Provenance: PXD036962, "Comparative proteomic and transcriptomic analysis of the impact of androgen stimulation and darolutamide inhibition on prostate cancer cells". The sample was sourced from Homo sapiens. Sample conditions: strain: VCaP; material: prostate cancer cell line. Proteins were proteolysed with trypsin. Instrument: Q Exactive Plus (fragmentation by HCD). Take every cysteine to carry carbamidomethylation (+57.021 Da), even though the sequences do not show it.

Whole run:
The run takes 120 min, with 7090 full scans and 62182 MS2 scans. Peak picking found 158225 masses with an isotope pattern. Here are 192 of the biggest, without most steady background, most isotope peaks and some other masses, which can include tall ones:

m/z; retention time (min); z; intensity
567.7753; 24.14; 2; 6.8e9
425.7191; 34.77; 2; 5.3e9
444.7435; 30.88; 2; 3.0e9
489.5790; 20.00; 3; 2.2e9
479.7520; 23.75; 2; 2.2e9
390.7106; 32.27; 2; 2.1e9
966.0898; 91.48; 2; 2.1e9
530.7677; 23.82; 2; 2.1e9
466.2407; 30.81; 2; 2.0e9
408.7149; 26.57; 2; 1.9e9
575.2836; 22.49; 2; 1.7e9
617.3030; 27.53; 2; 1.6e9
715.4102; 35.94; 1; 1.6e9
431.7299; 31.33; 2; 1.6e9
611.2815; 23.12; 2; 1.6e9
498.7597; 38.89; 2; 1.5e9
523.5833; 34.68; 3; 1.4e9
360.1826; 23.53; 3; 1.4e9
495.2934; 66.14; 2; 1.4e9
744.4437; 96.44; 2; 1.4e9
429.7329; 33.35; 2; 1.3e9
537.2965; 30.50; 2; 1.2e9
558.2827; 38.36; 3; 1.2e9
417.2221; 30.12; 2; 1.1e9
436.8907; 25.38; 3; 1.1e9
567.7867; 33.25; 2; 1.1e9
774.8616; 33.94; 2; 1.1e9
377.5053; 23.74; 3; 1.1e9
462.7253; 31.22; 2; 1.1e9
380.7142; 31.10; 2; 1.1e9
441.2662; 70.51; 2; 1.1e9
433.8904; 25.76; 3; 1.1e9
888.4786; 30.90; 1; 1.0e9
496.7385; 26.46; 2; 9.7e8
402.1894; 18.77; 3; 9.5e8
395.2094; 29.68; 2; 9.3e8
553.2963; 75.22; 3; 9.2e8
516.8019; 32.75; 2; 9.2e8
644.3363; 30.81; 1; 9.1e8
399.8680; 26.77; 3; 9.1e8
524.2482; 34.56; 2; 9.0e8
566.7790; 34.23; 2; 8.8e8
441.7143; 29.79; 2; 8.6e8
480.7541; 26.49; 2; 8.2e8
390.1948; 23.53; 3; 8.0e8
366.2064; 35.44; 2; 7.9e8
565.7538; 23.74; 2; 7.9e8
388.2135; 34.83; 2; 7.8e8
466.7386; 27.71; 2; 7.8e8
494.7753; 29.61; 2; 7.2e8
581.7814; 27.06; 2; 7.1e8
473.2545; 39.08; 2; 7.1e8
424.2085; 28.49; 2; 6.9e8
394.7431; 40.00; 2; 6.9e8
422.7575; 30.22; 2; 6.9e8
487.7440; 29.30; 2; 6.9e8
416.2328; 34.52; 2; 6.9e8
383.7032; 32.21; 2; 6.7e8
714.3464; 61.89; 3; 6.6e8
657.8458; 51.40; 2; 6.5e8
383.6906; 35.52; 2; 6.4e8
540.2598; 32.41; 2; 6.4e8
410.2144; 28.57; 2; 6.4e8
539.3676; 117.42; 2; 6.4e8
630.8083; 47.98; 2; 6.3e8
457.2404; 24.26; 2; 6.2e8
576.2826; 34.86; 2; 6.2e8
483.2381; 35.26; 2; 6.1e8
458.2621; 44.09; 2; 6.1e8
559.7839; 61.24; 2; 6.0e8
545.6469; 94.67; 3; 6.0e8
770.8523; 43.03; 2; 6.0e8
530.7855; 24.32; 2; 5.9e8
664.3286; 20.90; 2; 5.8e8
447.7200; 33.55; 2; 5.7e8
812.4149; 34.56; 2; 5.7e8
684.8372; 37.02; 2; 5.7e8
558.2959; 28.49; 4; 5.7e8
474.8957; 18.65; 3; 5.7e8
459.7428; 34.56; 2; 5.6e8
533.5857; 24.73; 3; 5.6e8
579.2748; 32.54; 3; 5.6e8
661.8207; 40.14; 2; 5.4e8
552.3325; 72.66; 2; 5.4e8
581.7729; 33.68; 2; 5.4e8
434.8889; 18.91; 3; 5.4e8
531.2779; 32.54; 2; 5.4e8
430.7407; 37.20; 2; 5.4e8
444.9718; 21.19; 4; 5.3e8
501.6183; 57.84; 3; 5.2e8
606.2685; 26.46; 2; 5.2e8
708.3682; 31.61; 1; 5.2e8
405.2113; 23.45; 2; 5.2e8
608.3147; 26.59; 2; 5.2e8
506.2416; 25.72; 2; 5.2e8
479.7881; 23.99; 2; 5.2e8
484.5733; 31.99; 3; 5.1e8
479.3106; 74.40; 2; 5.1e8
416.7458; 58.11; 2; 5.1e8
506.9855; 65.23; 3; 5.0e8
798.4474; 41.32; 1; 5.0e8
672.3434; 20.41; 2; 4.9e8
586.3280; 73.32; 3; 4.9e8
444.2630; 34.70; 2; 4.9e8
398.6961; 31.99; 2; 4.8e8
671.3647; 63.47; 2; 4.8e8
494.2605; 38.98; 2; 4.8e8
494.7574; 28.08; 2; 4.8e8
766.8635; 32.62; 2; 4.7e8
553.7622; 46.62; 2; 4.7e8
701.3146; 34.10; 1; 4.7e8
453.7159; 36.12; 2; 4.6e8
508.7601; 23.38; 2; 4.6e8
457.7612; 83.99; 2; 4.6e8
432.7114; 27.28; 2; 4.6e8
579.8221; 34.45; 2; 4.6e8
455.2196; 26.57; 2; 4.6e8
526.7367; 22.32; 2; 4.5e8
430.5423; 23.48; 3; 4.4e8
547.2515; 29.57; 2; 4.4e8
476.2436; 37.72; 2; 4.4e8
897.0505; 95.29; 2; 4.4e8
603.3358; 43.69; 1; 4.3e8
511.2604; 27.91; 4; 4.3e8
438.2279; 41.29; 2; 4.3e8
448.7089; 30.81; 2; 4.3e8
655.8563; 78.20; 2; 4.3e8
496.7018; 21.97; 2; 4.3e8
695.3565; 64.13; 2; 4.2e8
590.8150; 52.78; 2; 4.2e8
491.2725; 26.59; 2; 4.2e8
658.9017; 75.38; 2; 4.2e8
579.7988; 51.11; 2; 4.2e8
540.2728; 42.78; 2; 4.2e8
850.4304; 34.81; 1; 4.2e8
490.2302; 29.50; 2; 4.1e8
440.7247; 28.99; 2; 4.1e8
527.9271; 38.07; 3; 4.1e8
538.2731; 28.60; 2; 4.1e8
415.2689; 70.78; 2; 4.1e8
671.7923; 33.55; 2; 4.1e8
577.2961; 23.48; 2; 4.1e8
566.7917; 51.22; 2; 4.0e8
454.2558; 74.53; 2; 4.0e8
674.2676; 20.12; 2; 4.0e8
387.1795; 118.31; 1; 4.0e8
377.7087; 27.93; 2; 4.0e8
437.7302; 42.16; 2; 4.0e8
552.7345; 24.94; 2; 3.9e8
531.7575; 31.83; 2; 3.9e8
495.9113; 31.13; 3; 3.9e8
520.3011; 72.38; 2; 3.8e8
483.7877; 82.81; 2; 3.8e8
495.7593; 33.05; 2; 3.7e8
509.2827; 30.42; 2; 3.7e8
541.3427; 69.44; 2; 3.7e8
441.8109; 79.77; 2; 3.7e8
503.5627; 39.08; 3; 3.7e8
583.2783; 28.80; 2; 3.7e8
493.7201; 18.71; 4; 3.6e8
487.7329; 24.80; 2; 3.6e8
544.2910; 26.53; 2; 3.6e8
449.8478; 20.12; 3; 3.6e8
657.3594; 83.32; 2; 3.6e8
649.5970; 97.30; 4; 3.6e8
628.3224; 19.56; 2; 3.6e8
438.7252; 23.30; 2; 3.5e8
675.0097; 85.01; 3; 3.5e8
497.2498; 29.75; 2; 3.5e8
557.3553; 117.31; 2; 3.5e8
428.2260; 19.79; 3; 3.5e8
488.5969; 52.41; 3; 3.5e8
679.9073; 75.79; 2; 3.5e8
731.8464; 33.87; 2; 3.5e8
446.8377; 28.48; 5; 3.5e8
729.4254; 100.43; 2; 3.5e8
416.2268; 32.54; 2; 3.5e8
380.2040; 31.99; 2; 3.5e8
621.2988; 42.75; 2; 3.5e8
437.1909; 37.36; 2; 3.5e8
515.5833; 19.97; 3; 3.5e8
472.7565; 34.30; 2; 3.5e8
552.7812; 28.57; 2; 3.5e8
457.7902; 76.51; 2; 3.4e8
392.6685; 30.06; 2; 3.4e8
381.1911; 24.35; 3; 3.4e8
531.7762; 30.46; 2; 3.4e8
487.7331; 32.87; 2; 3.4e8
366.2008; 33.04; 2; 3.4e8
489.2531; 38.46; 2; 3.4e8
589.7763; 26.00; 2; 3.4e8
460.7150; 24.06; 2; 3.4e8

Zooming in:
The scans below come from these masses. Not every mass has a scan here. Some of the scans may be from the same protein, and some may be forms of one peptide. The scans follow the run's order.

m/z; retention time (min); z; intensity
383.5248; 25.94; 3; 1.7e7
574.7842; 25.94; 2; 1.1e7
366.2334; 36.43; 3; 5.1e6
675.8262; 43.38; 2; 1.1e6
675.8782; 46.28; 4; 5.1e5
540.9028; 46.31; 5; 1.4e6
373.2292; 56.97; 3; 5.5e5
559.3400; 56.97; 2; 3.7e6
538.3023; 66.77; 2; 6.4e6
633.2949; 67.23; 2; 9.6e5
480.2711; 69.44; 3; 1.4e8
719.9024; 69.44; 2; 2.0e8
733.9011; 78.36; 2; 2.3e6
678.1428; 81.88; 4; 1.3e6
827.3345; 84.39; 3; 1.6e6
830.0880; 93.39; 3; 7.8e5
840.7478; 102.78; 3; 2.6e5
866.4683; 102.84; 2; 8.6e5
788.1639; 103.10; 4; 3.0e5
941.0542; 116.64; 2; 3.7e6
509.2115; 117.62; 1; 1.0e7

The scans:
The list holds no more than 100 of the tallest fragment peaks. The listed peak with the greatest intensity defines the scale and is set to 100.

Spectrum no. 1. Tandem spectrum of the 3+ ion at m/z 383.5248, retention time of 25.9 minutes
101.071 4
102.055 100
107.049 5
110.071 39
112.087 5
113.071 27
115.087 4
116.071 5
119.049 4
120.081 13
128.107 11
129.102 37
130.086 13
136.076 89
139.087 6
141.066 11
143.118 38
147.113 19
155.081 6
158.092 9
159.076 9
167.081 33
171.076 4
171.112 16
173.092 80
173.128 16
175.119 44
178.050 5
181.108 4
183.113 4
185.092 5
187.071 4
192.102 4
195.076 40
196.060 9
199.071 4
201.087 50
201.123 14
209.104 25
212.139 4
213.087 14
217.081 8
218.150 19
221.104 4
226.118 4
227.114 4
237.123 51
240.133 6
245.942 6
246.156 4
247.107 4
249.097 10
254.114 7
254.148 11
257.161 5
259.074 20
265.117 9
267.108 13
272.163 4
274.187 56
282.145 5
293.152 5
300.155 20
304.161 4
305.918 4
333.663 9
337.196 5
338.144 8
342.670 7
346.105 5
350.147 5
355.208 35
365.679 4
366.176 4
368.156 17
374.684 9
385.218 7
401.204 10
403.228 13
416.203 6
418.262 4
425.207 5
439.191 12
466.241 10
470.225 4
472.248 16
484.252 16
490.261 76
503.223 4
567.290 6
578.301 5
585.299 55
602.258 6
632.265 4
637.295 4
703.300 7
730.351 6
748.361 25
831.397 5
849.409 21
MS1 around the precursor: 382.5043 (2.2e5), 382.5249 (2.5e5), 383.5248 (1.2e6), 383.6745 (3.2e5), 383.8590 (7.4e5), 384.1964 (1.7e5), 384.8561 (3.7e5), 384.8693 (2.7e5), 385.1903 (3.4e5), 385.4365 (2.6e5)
Peak annotations: no ion series assigned
Candidate peptides: not identified

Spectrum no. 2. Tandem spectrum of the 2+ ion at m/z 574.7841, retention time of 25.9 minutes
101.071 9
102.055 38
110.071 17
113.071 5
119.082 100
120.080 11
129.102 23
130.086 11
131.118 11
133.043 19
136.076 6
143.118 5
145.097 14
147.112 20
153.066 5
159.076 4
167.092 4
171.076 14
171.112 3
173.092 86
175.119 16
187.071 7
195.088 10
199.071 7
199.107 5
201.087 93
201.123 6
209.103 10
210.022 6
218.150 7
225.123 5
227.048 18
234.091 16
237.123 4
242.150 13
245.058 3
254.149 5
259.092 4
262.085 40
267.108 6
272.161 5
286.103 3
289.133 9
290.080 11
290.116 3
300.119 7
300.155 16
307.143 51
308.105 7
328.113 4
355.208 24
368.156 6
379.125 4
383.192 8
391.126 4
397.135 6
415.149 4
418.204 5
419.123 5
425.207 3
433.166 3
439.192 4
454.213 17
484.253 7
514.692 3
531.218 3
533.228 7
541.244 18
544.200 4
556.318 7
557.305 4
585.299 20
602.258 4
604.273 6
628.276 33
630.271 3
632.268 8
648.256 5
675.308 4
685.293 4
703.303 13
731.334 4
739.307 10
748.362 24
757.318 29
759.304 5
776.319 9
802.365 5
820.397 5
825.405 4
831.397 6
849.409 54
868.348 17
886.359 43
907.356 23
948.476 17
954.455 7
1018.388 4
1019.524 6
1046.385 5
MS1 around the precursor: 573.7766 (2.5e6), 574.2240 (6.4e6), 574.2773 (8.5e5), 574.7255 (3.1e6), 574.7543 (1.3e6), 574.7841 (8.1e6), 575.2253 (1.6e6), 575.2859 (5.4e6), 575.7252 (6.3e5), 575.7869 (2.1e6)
Peak annotations: no ion series assigned
Candidate peptides: no peptide assigned

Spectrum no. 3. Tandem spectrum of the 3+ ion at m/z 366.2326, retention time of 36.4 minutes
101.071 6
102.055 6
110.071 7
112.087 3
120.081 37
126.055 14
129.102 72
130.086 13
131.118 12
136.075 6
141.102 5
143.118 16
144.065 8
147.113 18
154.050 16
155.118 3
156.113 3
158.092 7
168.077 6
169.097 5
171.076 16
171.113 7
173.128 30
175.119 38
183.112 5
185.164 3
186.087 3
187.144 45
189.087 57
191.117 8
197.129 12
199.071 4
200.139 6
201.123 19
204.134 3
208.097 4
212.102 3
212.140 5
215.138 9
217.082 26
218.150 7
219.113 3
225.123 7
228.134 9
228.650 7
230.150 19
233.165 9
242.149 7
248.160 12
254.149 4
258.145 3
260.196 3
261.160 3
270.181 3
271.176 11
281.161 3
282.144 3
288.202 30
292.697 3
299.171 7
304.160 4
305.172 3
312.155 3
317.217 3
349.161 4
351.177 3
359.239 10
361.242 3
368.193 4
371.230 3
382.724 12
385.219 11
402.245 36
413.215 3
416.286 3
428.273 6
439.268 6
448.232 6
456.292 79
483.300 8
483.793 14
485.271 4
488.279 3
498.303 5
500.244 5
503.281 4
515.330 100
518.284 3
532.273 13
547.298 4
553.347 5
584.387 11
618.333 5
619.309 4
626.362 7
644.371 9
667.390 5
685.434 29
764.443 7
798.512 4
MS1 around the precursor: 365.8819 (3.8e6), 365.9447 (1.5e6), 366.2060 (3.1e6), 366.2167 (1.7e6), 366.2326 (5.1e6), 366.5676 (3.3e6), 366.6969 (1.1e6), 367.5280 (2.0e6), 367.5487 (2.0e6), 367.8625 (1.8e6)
Peak annotations: 175.119: y1, 288.202: y2, 359.239: y3, 456.292: y4, 228.650: y4++, 584.387: y5, 292.697: y5++, 685.434: y6, 798.512: y7, 428.273: y8++, 242.149: b2, 299.171: b3, 158.092: y1-NH3, 439.268: y4-NH3, 483.300: y9-H2O++, 483.793: y9-NH3++, 225.123: b2-NH3, 281.161: b3-H2O, 282.144: b3-NH3, 271.176: a3, 101.071: immonium Q, 112.087: immonium R-NH3
Candidate peptides:
1. IQGITKPAIR | 99%
Protein: Histone H4 (H4C1, P62805)

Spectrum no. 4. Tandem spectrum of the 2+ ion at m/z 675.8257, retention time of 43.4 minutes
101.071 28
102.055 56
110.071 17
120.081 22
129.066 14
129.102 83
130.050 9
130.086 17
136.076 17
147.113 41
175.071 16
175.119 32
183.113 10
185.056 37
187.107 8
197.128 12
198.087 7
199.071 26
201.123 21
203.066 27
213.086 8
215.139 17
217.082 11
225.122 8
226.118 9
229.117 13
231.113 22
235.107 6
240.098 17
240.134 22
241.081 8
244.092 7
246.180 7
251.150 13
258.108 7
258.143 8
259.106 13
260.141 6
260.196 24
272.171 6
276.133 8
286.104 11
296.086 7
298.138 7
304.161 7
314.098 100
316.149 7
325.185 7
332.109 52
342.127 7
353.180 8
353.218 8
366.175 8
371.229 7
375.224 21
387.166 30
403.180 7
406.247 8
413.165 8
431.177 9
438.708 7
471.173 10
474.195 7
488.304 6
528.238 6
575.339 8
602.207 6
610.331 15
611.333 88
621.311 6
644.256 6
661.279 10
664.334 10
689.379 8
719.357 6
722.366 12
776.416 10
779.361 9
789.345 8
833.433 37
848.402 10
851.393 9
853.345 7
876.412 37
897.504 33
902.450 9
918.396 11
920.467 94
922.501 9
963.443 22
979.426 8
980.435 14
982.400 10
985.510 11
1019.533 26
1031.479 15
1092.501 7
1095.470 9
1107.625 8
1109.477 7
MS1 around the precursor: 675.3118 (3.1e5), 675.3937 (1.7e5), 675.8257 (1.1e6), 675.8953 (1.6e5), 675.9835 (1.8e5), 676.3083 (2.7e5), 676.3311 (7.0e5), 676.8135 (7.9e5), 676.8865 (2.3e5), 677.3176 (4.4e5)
Peak annotations: 147.113: y1, 260.196: y2, 375.224: y3, 488.304: y4, 575.339: y5, 689.379: y6, 776.416: y7, 833.433: y8, 920.467: y9, 1019.533: y10, 203.066: b2, 332.109: b3, 431.177: b4, 129.102: y1-H2O, 130.086: y1-NH3, 902.450: y9-H2O, 185.056: b2-H2O, 314.098: b3-H2O, 413.165: b4-H2O, 644.256: b7-H2O, 175.071: a2, 403.180: a4, 298.138: int SEV-H2O, 316.149: int SEV, 102.055: immonium E
Candidate peptides:
1. DSEVSGSNSLDLK | 99%
Protein: Zinc finger protein 445 (ZNF445, P59923)
Likely interfering peptide: ELEEETNAFNR (2+, m/z 676.31): 175.119: y1, 621.311: y5, 851.393: y7, 980.435: y8, 1109.477: y9

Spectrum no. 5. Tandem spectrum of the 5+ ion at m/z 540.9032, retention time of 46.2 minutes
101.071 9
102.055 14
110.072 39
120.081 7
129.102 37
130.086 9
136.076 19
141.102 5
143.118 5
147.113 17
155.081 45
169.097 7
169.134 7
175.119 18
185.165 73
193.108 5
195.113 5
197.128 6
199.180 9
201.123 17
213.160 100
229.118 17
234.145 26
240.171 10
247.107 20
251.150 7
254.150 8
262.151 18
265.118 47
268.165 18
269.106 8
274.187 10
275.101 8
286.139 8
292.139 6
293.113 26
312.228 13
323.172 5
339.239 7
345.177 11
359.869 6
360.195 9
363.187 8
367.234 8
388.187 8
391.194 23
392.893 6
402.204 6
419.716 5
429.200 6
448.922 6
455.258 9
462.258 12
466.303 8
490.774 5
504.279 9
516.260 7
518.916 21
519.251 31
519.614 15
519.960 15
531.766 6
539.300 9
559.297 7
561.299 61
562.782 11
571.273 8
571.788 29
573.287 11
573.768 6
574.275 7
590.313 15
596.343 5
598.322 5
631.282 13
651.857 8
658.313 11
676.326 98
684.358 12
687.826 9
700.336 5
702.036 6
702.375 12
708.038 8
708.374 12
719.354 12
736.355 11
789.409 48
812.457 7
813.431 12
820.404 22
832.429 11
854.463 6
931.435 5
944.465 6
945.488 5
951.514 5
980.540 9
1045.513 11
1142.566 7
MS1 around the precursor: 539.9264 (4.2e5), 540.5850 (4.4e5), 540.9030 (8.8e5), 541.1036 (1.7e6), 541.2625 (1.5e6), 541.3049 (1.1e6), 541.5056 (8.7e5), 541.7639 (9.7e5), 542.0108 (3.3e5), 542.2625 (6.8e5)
Peak annotations: 147.113: y1, 234.145: y2, 363.187: y3, 462.258: y4, 590.313: y5, 719.354: y6, 820.404: y7, 1045.513: y9, 1142.566: y10, 571.788: y10++, 708.038: y20+++, 213.160: b2, 312.228: b3, 466.303: b5, 129.102: y1-H2O, 130.086: y1-NH3, 345.177: y3-H2O, 573.287: y5-NH3, 931.435: y8-NH3, 562.782: y10-H2O++, 185.165: a2, 254.150: int VPG, 268.165: int PGI, 292.139: int PGH, 323.172: int PPQ, 339.239: int IKP, 367.234: int LVPG, 429.200: int PGHH, 559.297: int PGIPGH, 571.273: int PGHHAA, 101.071: immonium Q, 102.055: immonium E, 110.072: immonium H, 708.374: y20+++ isotope
Candidate peptides:
1. VLVPGIPGHHAAIKPAPPQTEQVESK | 99%
Protein: WD repeat-containing protein 43 (WDR43, Q15061)

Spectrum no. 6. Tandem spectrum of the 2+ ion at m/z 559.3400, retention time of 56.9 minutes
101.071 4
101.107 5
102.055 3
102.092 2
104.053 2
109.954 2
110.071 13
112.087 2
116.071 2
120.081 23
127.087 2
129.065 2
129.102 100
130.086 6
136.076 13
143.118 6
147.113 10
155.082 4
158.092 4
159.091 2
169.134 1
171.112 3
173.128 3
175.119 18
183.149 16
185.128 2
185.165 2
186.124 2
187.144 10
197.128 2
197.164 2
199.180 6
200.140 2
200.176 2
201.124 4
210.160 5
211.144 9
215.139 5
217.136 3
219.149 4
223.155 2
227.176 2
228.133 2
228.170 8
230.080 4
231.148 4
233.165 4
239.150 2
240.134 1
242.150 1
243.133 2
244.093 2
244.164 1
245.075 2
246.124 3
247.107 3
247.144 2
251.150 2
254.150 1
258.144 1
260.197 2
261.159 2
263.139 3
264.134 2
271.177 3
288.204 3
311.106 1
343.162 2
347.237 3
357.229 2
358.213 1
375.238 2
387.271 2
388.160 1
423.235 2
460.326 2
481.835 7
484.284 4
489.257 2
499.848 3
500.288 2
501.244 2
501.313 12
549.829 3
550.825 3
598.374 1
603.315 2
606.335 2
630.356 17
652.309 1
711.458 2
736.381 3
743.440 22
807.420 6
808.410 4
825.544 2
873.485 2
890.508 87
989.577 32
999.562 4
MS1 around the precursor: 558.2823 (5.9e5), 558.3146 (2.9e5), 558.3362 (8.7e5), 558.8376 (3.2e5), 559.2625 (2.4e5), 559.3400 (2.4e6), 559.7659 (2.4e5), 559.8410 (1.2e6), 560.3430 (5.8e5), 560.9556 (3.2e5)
Peak annotations: 175.119: y1, 288.204: y2, 387.271: y3, 501.313: y4, 630.356: y5, 743.440: y6, 890.508: y7, 989.577: y8, 228.170: b2, 375.238: b3, 158.092: y1-NH3, 271.177: y2-NH3, 484.284: y4-NH3, 873.485: y7-NH3, 210.160: b2-H2O, 211.144: b2-NH3, 357.229: b3-H2O, 358.213: b3-NH3, 101.107: a1, 200.176: a2, 550.825: prec-NH3++, 215.139: int LE-CO, 219.149: int VF-CO, 233.165: int FL-CO, 243.133: int LE, 244.093: int EN, 247.144: int VF, 261.159: int FL, 343.162: int ENV, 102.055: immonium E, 112.087: immonium R-NH3, 120.081: immonium F
Candidate peptides:
1. KVFLENVIR | 99%
Protein: Histone H4 (H4C1, P62805)

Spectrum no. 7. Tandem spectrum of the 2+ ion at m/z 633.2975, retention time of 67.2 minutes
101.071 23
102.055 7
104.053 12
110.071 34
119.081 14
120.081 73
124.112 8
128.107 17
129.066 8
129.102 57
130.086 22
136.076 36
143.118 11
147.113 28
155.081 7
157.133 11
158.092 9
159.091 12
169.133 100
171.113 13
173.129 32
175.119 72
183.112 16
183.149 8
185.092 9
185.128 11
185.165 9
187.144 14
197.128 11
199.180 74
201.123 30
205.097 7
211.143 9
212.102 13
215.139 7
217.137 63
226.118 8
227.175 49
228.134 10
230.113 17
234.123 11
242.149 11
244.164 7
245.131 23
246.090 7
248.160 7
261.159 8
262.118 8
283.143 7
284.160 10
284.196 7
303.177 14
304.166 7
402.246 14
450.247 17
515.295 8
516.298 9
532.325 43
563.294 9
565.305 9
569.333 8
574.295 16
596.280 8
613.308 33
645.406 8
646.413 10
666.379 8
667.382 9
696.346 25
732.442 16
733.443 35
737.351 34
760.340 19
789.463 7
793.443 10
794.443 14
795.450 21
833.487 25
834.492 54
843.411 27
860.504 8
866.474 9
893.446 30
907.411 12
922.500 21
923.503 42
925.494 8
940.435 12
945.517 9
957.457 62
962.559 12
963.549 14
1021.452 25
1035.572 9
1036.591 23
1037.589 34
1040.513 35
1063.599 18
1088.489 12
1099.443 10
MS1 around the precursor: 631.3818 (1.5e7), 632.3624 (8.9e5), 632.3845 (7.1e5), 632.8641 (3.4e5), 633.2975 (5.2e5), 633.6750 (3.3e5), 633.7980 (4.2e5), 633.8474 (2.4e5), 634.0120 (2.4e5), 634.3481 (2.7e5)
Peak annotations: 175.119: y1, 303.177: y2, 450.247: y3, 613.308: y4, 760.340: y5, 907.411: y6, 1021.452: y7, 245.131: b2, 158.092: y1-NH3, 596.280: y4-NH3, 696.346: y5-CH4SO, 843.411: y6-CH4SO, 957.457: y7-CH4SO, 1088.489: y8-CH4SO, 217.137: a2, 101.071: immonium Q, 104.053: immonium M, 120.081: immonium F, 136.076: immonium Y
Candidate peptides:
1. LMNFM(+15.99)YFQR | 99%
Protein: Cytoplasmic FMR1-interacting protein 1 (CYFIP1, Q7L576)
Likely interfering peptide: VTTQTSLPLFR (2+, m/z 631.86): 201.123: b2, 532.325: y4, 645.406: y5, 732.442: y6, 833.487: y7

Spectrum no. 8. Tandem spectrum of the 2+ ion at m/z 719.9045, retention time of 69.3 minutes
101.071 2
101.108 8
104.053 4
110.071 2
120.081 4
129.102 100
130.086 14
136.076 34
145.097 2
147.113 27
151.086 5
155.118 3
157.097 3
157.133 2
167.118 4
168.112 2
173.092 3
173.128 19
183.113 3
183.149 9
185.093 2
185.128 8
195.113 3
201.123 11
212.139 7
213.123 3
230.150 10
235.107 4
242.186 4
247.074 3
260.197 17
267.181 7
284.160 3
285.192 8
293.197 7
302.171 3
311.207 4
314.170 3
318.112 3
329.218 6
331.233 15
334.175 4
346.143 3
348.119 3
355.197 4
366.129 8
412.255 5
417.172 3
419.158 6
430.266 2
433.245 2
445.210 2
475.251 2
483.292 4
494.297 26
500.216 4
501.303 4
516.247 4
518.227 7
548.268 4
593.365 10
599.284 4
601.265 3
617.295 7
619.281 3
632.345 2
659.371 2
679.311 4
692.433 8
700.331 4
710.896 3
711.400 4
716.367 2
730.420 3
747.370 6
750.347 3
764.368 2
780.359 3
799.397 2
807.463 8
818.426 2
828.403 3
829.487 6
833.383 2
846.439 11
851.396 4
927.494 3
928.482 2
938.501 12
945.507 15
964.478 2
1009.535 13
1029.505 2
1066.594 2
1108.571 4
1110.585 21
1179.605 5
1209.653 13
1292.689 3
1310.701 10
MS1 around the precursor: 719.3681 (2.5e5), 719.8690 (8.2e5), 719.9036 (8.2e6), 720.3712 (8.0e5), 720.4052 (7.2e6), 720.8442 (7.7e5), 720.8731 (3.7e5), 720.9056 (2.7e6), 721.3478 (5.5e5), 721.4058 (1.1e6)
Peak annotations: 147.113: y1, 260.197: y2, 331.233: y3, 494.297: y4, 593.365: y5, 692.433: y6, 807.463: y7, 938.501: y8, 1009.535: y9, 1110.585: y10, 1209.653: y11, 1310.701: y12, 230.150: b2, 329.218: b3, 430.266: b4, 501.303: b5, 632.345: b6, 747.370: b7, 846.439: b8, 945.507: b9, 1108.571: b10, 1179.605: b11, 1292.689: b12, 129.102: y1-H2O, 130.086: y1-NH3, 242.186: y2-H2O, 212.139: b2-H2O, 213.123: b2-NH3, 311.207: b3-H2O, 412.255: b4-H2O, 483.292: b5-H2O, 927.494: b9-H2O, 928.482: b9-NH3, 101.108: a1, 710.896: prec-H2O++, 145.097: int TA-CO, 157.133: int AL-CO, 173.092: int TA, 173.128: int TV-CO, 183.113: int TV-H2O, 185.128: int AL, 201.123: int TV, 235.107: int YA, 247.074: int MD, 284.160: int TVT-H2O, 302.171: int TVT, 314.170: int DVV, 318.112: int AMD, 334.175: int VYA, 346.143: int MDV, 419.158: int TAMD, 433.245: int VVYA, 445.210: int MDVV, 104.053: immonium M, 136.076: immonium Y, 711.400: prec-H2O++ isotope
Candidate peptides:
1. KTVTAMDVVYALK | 99%
Protein: Histone H4 (H4C1, P62805)

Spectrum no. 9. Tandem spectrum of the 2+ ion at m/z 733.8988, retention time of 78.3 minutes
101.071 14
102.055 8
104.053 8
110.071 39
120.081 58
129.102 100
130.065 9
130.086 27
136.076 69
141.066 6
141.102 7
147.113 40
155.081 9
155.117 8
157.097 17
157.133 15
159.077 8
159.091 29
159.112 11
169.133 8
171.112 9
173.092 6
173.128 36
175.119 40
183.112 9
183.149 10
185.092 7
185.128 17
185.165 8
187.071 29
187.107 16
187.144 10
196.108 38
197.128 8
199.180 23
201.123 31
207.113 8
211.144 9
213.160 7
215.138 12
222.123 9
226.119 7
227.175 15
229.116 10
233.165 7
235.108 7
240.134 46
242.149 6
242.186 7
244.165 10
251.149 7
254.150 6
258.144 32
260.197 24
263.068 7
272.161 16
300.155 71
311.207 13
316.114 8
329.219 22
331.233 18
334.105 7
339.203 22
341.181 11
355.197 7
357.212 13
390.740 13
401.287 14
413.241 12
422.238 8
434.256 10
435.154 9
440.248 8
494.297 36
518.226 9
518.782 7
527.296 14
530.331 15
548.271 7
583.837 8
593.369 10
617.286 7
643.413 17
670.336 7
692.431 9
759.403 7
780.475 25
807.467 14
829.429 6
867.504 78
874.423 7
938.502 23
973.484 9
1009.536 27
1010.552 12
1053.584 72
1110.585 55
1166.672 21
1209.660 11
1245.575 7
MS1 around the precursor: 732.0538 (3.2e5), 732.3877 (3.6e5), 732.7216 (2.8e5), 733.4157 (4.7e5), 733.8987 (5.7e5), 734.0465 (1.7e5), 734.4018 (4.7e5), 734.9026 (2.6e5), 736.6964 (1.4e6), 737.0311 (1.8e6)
Compared with scan 8, the neutral mass is about 27.99 Da heavier. Recurring here: that scan's y4, y5, y6, y7, y8, y9, y10 and y11. Moved by the same mass: that scan's b2 to 258.144, b3 to 357.212, b8 to 874.423.
Peak annotations: 147.113: y1, 260.197: y2, 331.233: y3, 494.297: y4, 593.369: y5, 692.431: y6, 807.467: y7, 938.502: y8, 1009.536: y9, 1110.585: y10, 1209.660: y11, 258.144: b2, 357.212: b3, 874.423: b8, 130.086: y1-NH3, 242.186: y2-H2O, 240.134: b2-H2O, 339.203: b3-H2O, 440.248: b4-H2O, 129.102: a1, 329.219: a3, 254.150: int VTA-H2O, 272.161: int VTA, 104.053: immonium M, 136.076: immonium Y
Candidate peptides:
1. K(+27.99)TVTAMDVVYALK | 75%
2. (+27.99)-KTVTAMDVVYALK | 10%
Localization is not certain.
Protein: Histone H4 (H4C1, P62805)

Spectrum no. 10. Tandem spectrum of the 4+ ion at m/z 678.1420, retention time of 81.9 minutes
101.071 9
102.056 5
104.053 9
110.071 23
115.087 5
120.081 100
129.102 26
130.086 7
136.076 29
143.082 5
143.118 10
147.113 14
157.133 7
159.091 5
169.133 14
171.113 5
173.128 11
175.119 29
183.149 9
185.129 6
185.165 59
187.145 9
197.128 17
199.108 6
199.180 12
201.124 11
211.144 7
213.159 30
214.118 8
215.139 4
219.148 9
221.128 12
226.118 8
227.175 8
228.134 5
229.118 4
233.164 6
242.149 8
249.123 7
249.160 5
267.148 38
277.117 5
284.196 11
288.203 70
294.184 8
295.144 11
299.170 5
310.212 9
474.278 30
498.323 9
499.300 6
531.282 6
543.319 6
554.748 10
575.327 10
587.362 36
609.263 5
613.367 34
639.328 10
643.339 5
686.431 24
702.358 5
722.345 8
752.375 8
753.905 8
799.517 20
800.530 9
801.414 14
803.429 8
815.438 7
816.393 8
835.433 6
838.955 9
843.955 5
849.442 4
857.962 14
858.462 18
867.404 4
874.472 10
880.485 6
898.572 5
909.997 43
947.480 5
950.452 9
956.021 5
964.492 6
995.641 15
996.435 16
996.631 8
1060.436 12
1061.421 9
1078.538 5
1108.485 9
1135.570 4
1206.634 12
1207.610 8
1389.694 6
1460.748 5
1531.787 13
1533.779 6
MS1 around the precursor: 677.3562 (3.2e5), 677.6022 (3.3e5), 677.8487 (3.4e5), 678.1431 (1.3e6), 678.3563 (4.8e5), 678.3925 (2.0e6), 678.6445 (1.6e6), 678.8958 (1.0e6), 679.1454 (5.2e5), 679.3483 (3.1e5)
Peak annotations: 175.119: y1, 474.278: y4, 587.362: y5, 294.184: y5++, 686.431: y6, 799.517: y7, 898.572: y8, 995.641: y9, 498.323: y9++, 609.263: b5, 722.345: b6, 835.433: b7, 950.452: b8, 1078.538: b9, 801.414: b14++, 857.962: b15++, 956.021: b17++, 643.339: b11-H2O++, 849.442: b15-NH3++, 299.170: int LQG, 310.212: int IPV, 101.071: immonium Q, 102.056: immonium E, 110.071: immonium H, 858.462: b15++ isotope
Candidate peptides:
1. N(+0.98)ELHNLLDKPQLQGIPVLVLGNKR | 60%
2. NELHN(+0.98)LLDKPQLQGIPVLVLGNKR | 35%
Localization is not certain.
Protein: ADP-ribosylation factor-like protein 8B (ARL8B, Q9NVJ2) (or a close relative)

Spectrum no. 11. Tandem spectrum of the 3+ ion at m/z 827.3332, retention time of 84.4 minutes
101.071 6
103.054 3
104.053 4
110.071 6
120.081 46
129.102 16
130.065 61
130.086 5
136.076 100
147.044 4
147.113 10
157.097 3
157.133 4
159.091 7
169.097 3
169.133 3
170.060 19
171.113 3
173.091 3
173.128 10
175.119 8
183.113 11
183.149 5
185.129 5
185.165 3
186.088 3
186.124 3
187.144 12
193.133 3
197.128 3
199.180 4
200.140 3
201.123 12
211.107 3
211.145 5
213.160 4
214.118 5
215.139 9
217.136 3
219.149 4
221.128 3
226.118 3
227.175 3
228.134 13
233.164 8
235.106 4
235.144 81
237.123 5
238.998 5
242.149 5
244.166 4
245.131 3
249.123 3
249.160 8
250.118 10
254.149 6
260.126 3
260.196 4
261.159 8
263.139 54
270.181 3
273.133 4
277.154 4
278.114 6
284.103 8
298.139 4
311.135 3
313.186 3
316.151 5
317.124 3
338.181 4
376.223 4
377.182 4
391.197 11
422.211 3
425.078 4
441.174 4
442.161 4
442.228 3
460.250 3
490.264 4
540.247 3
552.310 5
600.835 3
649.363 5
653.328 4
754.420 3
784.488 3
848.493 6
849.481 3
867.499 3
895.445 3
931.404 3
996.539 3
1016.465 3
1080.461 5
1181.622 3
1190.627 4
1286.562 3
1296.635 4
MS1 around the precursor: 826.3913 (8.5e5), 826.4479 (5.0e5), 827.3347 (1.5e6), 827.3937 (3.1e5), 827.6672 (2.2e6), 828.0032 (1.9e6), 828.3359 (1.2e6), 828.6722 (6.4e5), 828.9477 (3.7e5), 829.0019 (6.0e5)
Peak annotations: no ion series assigned
Candidate peptides: unknown

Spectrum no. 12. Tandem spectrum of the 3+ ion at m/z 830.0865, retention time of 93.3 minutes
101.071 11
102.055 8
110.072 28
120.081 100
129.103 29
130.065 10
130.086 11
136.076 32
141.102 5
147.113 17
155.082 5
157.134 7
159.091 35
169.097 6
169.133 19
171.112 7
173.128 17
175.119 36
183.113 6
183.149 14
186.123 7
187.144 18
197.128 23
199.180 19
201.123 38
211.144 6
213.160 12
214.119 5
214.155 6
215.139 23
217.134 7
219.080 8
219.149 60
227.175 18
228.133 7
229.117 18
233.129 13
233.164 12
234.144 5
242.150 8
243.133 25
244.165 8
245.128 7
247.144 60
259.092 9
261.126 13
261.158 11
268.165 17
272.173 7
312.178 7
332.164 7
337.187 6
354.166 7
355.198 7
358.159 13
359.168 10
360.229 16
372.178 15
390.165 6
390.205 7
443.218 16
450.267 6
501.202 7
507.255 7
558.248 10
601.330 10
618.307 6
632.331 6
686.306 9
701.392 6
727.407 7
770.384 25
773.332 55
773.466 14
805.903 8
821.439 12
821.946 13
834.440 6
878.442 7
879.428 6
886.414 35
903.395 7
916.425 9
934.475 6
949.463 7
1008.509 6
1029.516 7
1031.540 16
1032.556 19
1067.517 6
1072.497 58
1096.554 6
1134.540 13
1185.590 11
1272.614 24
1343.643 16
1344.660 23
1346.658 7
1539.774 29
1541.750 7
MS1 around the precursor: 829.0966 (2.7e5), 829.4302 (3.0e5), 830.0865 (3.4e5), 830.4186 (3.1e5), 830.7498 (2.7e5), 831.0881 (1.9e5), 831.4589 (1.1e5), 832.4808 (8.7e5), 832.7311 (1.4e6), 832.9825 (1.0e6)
Peak annotations: 175.119: y1, 312.178: y2, 443.218: y3, 558.248: y4, 686.306: y5, 773.332: y6, 886.414: y7, 1072.497: y8, 1185.590: y9, 1272.614: y10, 1343.643: y11, 1539.774: y13, 770.384: y13++, 805.903: y14++, 879.428: y15++, 247.144: b2, 360.229: b3, 618.307: b5, 878.442: b7, 949.463: b8, 219.149: a2, 141.102: int AP-CO, 169.097: int AP, 169.133: int PV-CO, 171.112: int VA, 173.128: int SI-CO, 183.113: int SI-H2O, 197.128: int PV, 201.123: int SI, 215.139: int LE-CO, 219.080: int M(+15.99)A, 233.164: int FL-CO, 243.133: int LE, 259.092: int EE, 261.126: int LM(+15.99), 261.158: int FL, 268.165: int APV, 332.164: int LM(+15.99)A, 354.166: int LEE-H2O, 355.198: int PVAS, 372.178: int LEE, 390.205: int FLE, 101.071: immonium Q, 102.055: immonium E, 110.072: immonium H, 120.081: immonium F, 159.091: immonium W
Candidate peptides:
1. VFLEELM(+15.99)APVASIWLSQDMHR | 99%
Protein: Exportin-5 (XPO5, Q9HAV4)

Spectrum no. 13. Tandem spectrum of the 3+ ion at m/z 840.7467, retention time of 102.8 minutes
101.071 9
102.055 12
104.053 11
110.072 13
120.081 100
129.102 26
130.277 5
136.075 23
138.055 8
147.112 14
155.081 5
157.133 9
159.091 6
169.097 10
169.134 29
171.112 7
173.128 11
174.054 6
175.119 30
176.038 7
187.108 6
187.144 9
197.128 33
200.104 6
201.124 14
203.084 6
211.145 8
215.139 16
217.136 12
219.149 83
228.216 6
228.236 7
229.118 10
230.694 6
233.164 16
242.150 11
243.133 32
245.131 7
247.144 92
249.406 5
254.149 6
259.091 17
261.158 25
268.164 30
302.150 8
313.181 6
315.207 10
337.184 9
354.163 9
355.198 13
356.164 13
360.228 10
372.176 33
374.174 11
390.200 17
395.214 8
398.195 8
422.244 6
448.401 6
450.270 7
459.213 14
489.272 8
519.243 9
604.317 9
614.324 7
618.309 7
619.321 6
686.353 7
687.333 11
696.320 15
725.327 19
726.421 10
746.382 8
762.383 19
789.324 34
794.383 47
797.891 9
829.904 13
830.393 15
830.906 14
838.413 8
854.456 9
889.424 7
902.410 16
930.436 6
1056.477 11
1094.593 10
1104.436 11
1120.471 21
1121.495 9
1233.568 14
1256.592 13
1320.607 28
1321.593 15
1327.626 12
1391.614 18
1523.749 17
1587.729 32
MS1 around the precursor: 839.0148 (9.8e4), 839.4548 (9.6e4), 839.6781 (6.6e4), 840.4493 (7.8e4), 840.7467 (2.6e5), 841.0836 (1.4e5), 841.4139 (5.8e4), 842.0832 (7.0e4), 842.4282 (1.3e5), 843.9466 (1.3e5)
Relative to scan 12, the neutral mass is about 31.98 Da heavier. The peaks in common include that scan's b2, b3, b5 and y1.
Peak annotations: 175.119: y1, 459.213: y3, 789.324: y6, 902.410: y7, 1120.471: y8, 1233.568: y9, 1320.607: y10, 1391.614: y11, 696.320: y11++, 1587.729: y13, 794.383: y13++, 829.904: y14++, 247.144: b2, 360.228: b3, 489.272: b4, 618.309: b5, 395.214: y3-CH4SO, 725.327: y6-CH4SO, 838.413: y7-CH4SO, 1056.477: y8-CH4SO, 1256.592: y10-CH4SO, 1523.749: y13-CH4SO, 762.383: y13-CH4SO++, 219.149: a2, 169.097: int AP, 169.134: int PV-CO, 171.112: int VA, 173.128: int SI-CO, 197.128: int PV, 201.124: int SI, 203.084: int MA, 215.139: int LE-CO, 217.136: int LM-CO, 233.164: int FL-CO, 243.133: int LE, 245.131: int LM, 259.091: int EE, 261.158: int FL, 268.164: int APV, 354.163: int LEE-H2O, 355.198: int PVAS, 356.164: int ELM-H2O, 372.176: int LEE, 374.174: int ELM, 390.200: int FLE, 519.243: int FLEE, 686.353: int PVASIW(+31.99), 101.071: immonium Q, 102.055: immonium E, 104.053: immonium M, 110.072: immonium H, 120.081: immonium F, 159.091: immonium W
Candidate peptides:
1. VFLEELMAPVASIW(+31.99)LSQDM(+15.99)HR | 90%
Protein: Exportin-5 (XPO5, Q9HAV4)

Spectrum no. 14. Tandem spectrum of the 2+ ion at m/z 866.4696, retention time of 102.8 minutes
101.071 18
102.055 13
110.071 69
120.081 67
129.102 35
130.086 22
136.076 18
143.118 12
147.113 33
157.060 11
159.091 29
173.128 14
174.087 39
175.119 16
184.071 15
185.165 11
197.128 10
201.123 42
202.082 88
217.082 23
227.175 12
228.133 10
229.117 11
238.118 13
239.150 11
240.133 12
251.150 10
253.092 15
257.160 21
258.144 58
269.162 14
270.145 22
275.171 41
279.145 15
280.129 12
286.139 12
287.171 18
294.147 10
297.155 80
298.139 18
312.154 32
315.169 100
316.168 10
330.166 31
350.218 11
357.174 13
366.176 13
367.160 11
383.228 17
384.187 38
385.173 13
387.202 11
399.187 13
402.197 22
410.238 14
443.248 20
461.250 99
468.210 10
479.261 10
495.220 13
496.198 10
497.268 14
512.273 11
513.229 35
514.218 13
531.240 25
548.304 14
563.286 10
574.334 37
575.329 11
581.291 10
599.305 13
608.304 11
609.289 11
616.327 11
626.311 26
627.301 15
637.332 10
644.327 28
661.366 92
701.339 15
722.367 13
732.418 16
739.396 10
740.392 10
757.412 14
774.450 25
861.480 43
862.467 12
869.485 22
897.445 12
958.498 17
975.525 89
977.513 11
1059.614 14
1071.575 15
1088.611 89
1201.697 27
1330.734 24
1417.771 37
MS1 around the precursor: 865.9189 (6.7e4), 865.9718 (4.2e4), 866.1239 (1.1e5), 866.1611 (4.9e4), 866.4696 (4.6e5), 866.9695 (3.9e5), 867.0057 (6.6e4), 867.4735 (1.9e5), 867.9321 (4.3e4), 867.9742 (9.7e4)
Peak annotations: 147.113: y1, 275.171: y2, 461.250: y3, 574.334: y4, 661.366: y5, 774.450: y6, 861.480: y7, 975.525: y8, 1088.611: y9, 1201.697: y10, 1330.734: y11, 1417.771: y12, 202.082: b2, 315.169: b3, 402.197: b4, 531.240: b5, 644.327: b6, 757.412: b7, 1071.575: b10, 129.102: y1-H2O, 130.086: y1-NH3, 257.160: y2-H2O, 258.144: y2-NH3, 479.261: y8-H2O++, 184.071: b2-H2O, 297.155: b3-H2O, 298.139: b3-NH3, 384.187: b4-H2O, 385.173: b4-NH3, 513.229: b5-H2O, 514.218: b5-NH3, 626.311: b6-H2O, 627.301: b6-NH3, 739.396: b7-H2O, 174.087: a2, 287.171: a3, 616.327: a6, 173.128: int SL-CO, 201.123: int SL, 217.082: int SE, 227.175: int IL, 228.133: int LN, 312.154: int LSE-H2O, 330.166: int LSE, 387.202: int SLW, 443.248: int LSEI, 101.071: immonium Q, 102.055: immonium E, 159.091: immonium W
Candidate peptides:
1. NSLSEILNSISLWQK | 99%
Protein: Transmembrane channel-like protein 5 (TMC5, Q6UXY8)

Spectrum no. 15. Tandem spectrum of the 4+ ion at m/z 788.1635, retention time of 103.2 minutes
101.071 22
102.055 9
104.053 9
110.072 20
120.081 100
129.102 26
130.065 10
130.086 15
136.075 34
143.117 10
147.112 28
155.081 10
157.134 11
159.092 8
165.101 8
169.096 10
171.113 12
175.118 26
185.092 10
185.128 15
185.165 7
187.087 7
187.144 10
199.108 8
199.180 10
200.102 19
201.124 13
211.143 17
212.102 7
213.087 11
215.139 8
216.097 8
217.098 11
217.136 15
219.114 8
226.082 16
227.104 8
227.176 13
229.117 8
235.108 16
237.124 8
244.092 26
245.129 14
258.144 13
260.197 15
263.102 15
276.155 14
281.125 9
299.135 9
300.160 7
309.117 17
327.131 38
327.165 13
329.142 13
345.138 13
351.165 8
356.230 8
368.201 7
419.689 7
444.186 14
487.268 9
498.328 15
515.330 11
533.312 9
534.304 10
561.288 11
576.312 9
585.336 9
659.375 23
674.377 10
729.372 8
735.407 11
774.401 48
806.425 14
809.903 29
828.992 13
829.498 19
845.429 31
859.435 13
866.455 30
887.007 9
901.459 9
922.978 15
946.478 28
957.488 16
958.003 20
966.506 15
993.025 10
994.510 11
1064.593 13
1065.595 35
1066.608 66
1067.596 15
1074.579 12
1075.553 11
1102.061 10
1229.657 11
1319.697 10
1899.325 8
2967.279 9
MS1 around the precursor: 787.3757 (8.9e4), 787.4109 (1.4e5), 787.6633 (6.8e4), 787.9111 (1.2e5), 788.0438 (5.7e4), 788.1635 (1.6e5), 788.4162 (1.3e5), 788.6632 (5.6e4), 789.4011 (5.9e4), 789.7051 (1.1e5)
Peak annotations: 147.112: y1, 276.155: y2, 659.375: y7, 774.401: y8, 845.429: y9, 946.478: y10, 829.498: b7, 809.903: b14++, 866.455: b15++, 922.978: b16++, 966.506: b17++, 129.102: y1-H2O, 130.086: y1-NH3, 258.144: y2-H2O, 957.488: b17-H2O++, 958.003: b17-NH3++, 993.025: b18-H2O++, 244.092: int ADG, 345.138: int TADG, 101.071: immonium Q, 102.055: immonium E, 104.053: immonium M, 110.072: immonium H, 120.081: immonium F, 136.075: immonium Y
Candidate peptides:
1. KPLMVLFGDVAM(+15.99)HYILSAAQTADGGGLVEK as its M+2 isotope | 45%
2. KPLM(+15.99)VLFGDVAMHYILSAAQTADGGGLVEK as its M+2 isotope | 45%
3. something else | 10%
Localization is not certain.
Protein: Exportin-5 (XPO5, Q9HAV4)

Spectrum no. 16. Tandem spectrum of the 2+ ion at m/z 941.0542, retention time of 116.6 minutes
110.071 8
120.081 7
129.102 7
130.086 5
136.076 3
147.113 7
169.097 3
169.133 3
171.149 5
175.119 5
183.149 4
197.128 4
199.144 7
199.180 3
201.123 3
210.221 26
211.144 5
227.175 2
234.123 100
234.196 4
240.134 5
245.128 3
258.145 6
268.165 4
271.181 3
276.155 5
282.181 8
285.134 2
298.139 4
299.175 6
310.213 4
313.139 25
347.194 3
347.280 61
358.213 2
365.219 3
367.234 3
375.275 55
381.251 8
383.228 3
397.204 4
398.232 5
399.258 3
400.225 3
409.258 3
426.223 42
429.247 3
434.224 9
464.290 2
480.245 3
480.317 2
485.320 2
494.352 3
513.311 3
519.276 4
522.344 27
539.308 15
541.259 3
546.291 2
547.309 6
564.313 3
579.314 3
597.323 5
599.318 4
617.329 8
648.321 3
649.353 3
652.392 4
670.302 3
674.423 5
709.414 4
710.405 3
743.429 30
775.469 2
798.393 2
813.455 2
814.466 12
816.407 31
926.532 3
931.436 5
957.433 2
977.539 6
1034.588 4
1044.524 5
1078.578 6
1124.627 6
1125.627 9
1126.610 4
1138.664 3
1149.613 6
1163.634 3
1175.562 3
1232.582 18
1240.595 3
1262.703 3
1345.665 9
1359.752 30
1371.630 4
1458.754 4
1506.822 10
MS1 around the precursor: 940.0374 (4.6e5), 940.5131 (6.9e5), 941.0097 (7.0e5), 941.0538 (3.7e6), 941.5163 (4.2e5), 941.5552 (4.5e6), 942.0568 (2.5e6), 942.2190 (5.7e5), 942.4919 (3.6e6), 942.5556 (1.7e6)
Peak annotations: no ion series assigned
Candidate peptides: no peptide assigned

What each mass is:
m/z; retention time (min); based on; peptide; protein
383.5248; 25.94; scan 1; unknown; -
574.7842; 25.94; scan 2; unknown; -
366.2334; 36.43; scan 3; IQGITKPAIR; H4C1
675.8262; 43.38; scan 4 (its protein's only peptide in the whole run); DSEVSGSNSLDLK; ZNF445 (rests on one peptide)
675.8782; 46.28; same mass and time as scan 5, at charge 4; VLVPGIPGHHAAIKPAPPQTEQVESK; WDR43
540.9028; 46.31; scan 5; VLVPGIPGHHAAIKPAPPQTEQVESK; WDR43
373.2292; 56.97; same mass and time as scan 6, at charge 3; KVFLENVIR; H4C1
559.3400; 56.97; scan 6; KVFLENVIR; H4C1
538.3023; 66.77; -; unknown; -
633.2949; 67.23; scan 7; LMNFM(+15.99)YFQR; CYFIP1
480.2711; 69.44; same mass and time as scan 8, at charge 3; KTVTAMDVVYALK; H4C1
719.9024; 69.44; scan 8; KTVTAMDVVYALK; H4C1
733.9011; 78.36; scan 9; K(+27.99)TVTAMDVVYALK (site uncertain); H4C1
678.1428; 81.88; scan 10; N(+0.98)ELHNLLDKPQLQGIPVLVLGNKR (site uncertain); ARL8B (or a close relative)
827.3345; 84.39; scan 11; unknown; -
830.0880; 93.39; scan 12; VFLEELM(+15.99)APVASIWLSQDMHR; XPO5
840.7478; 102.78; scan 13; VFLEELMAPVASIW(+31.99)LSQDM(+15.99)HR; XPO5
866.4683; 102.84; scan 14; NSLSEILNSISLWQK; TMC5
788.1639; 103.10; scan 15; KPLMVLFGDVAM(+15.99)HYILSAAQTADGGGLVEK as its M+2 isotope (site uncertain); XPO5
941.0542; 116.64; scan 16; unknown; -
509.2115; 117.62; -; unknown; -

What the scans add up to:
- Scans 3, 6, 8 and 9: 3 peptides of Histone H4 (H4C1, P62805). These scans cover residues 27-36, 60-68 and 80-92 of its 103 residues.
- Scans 12, 13 and 15: 2 peptides of Exportin-5 (XPO5, Q9HAV4). These scans cover residues 285-314 and 667-687 of its 1204 residues.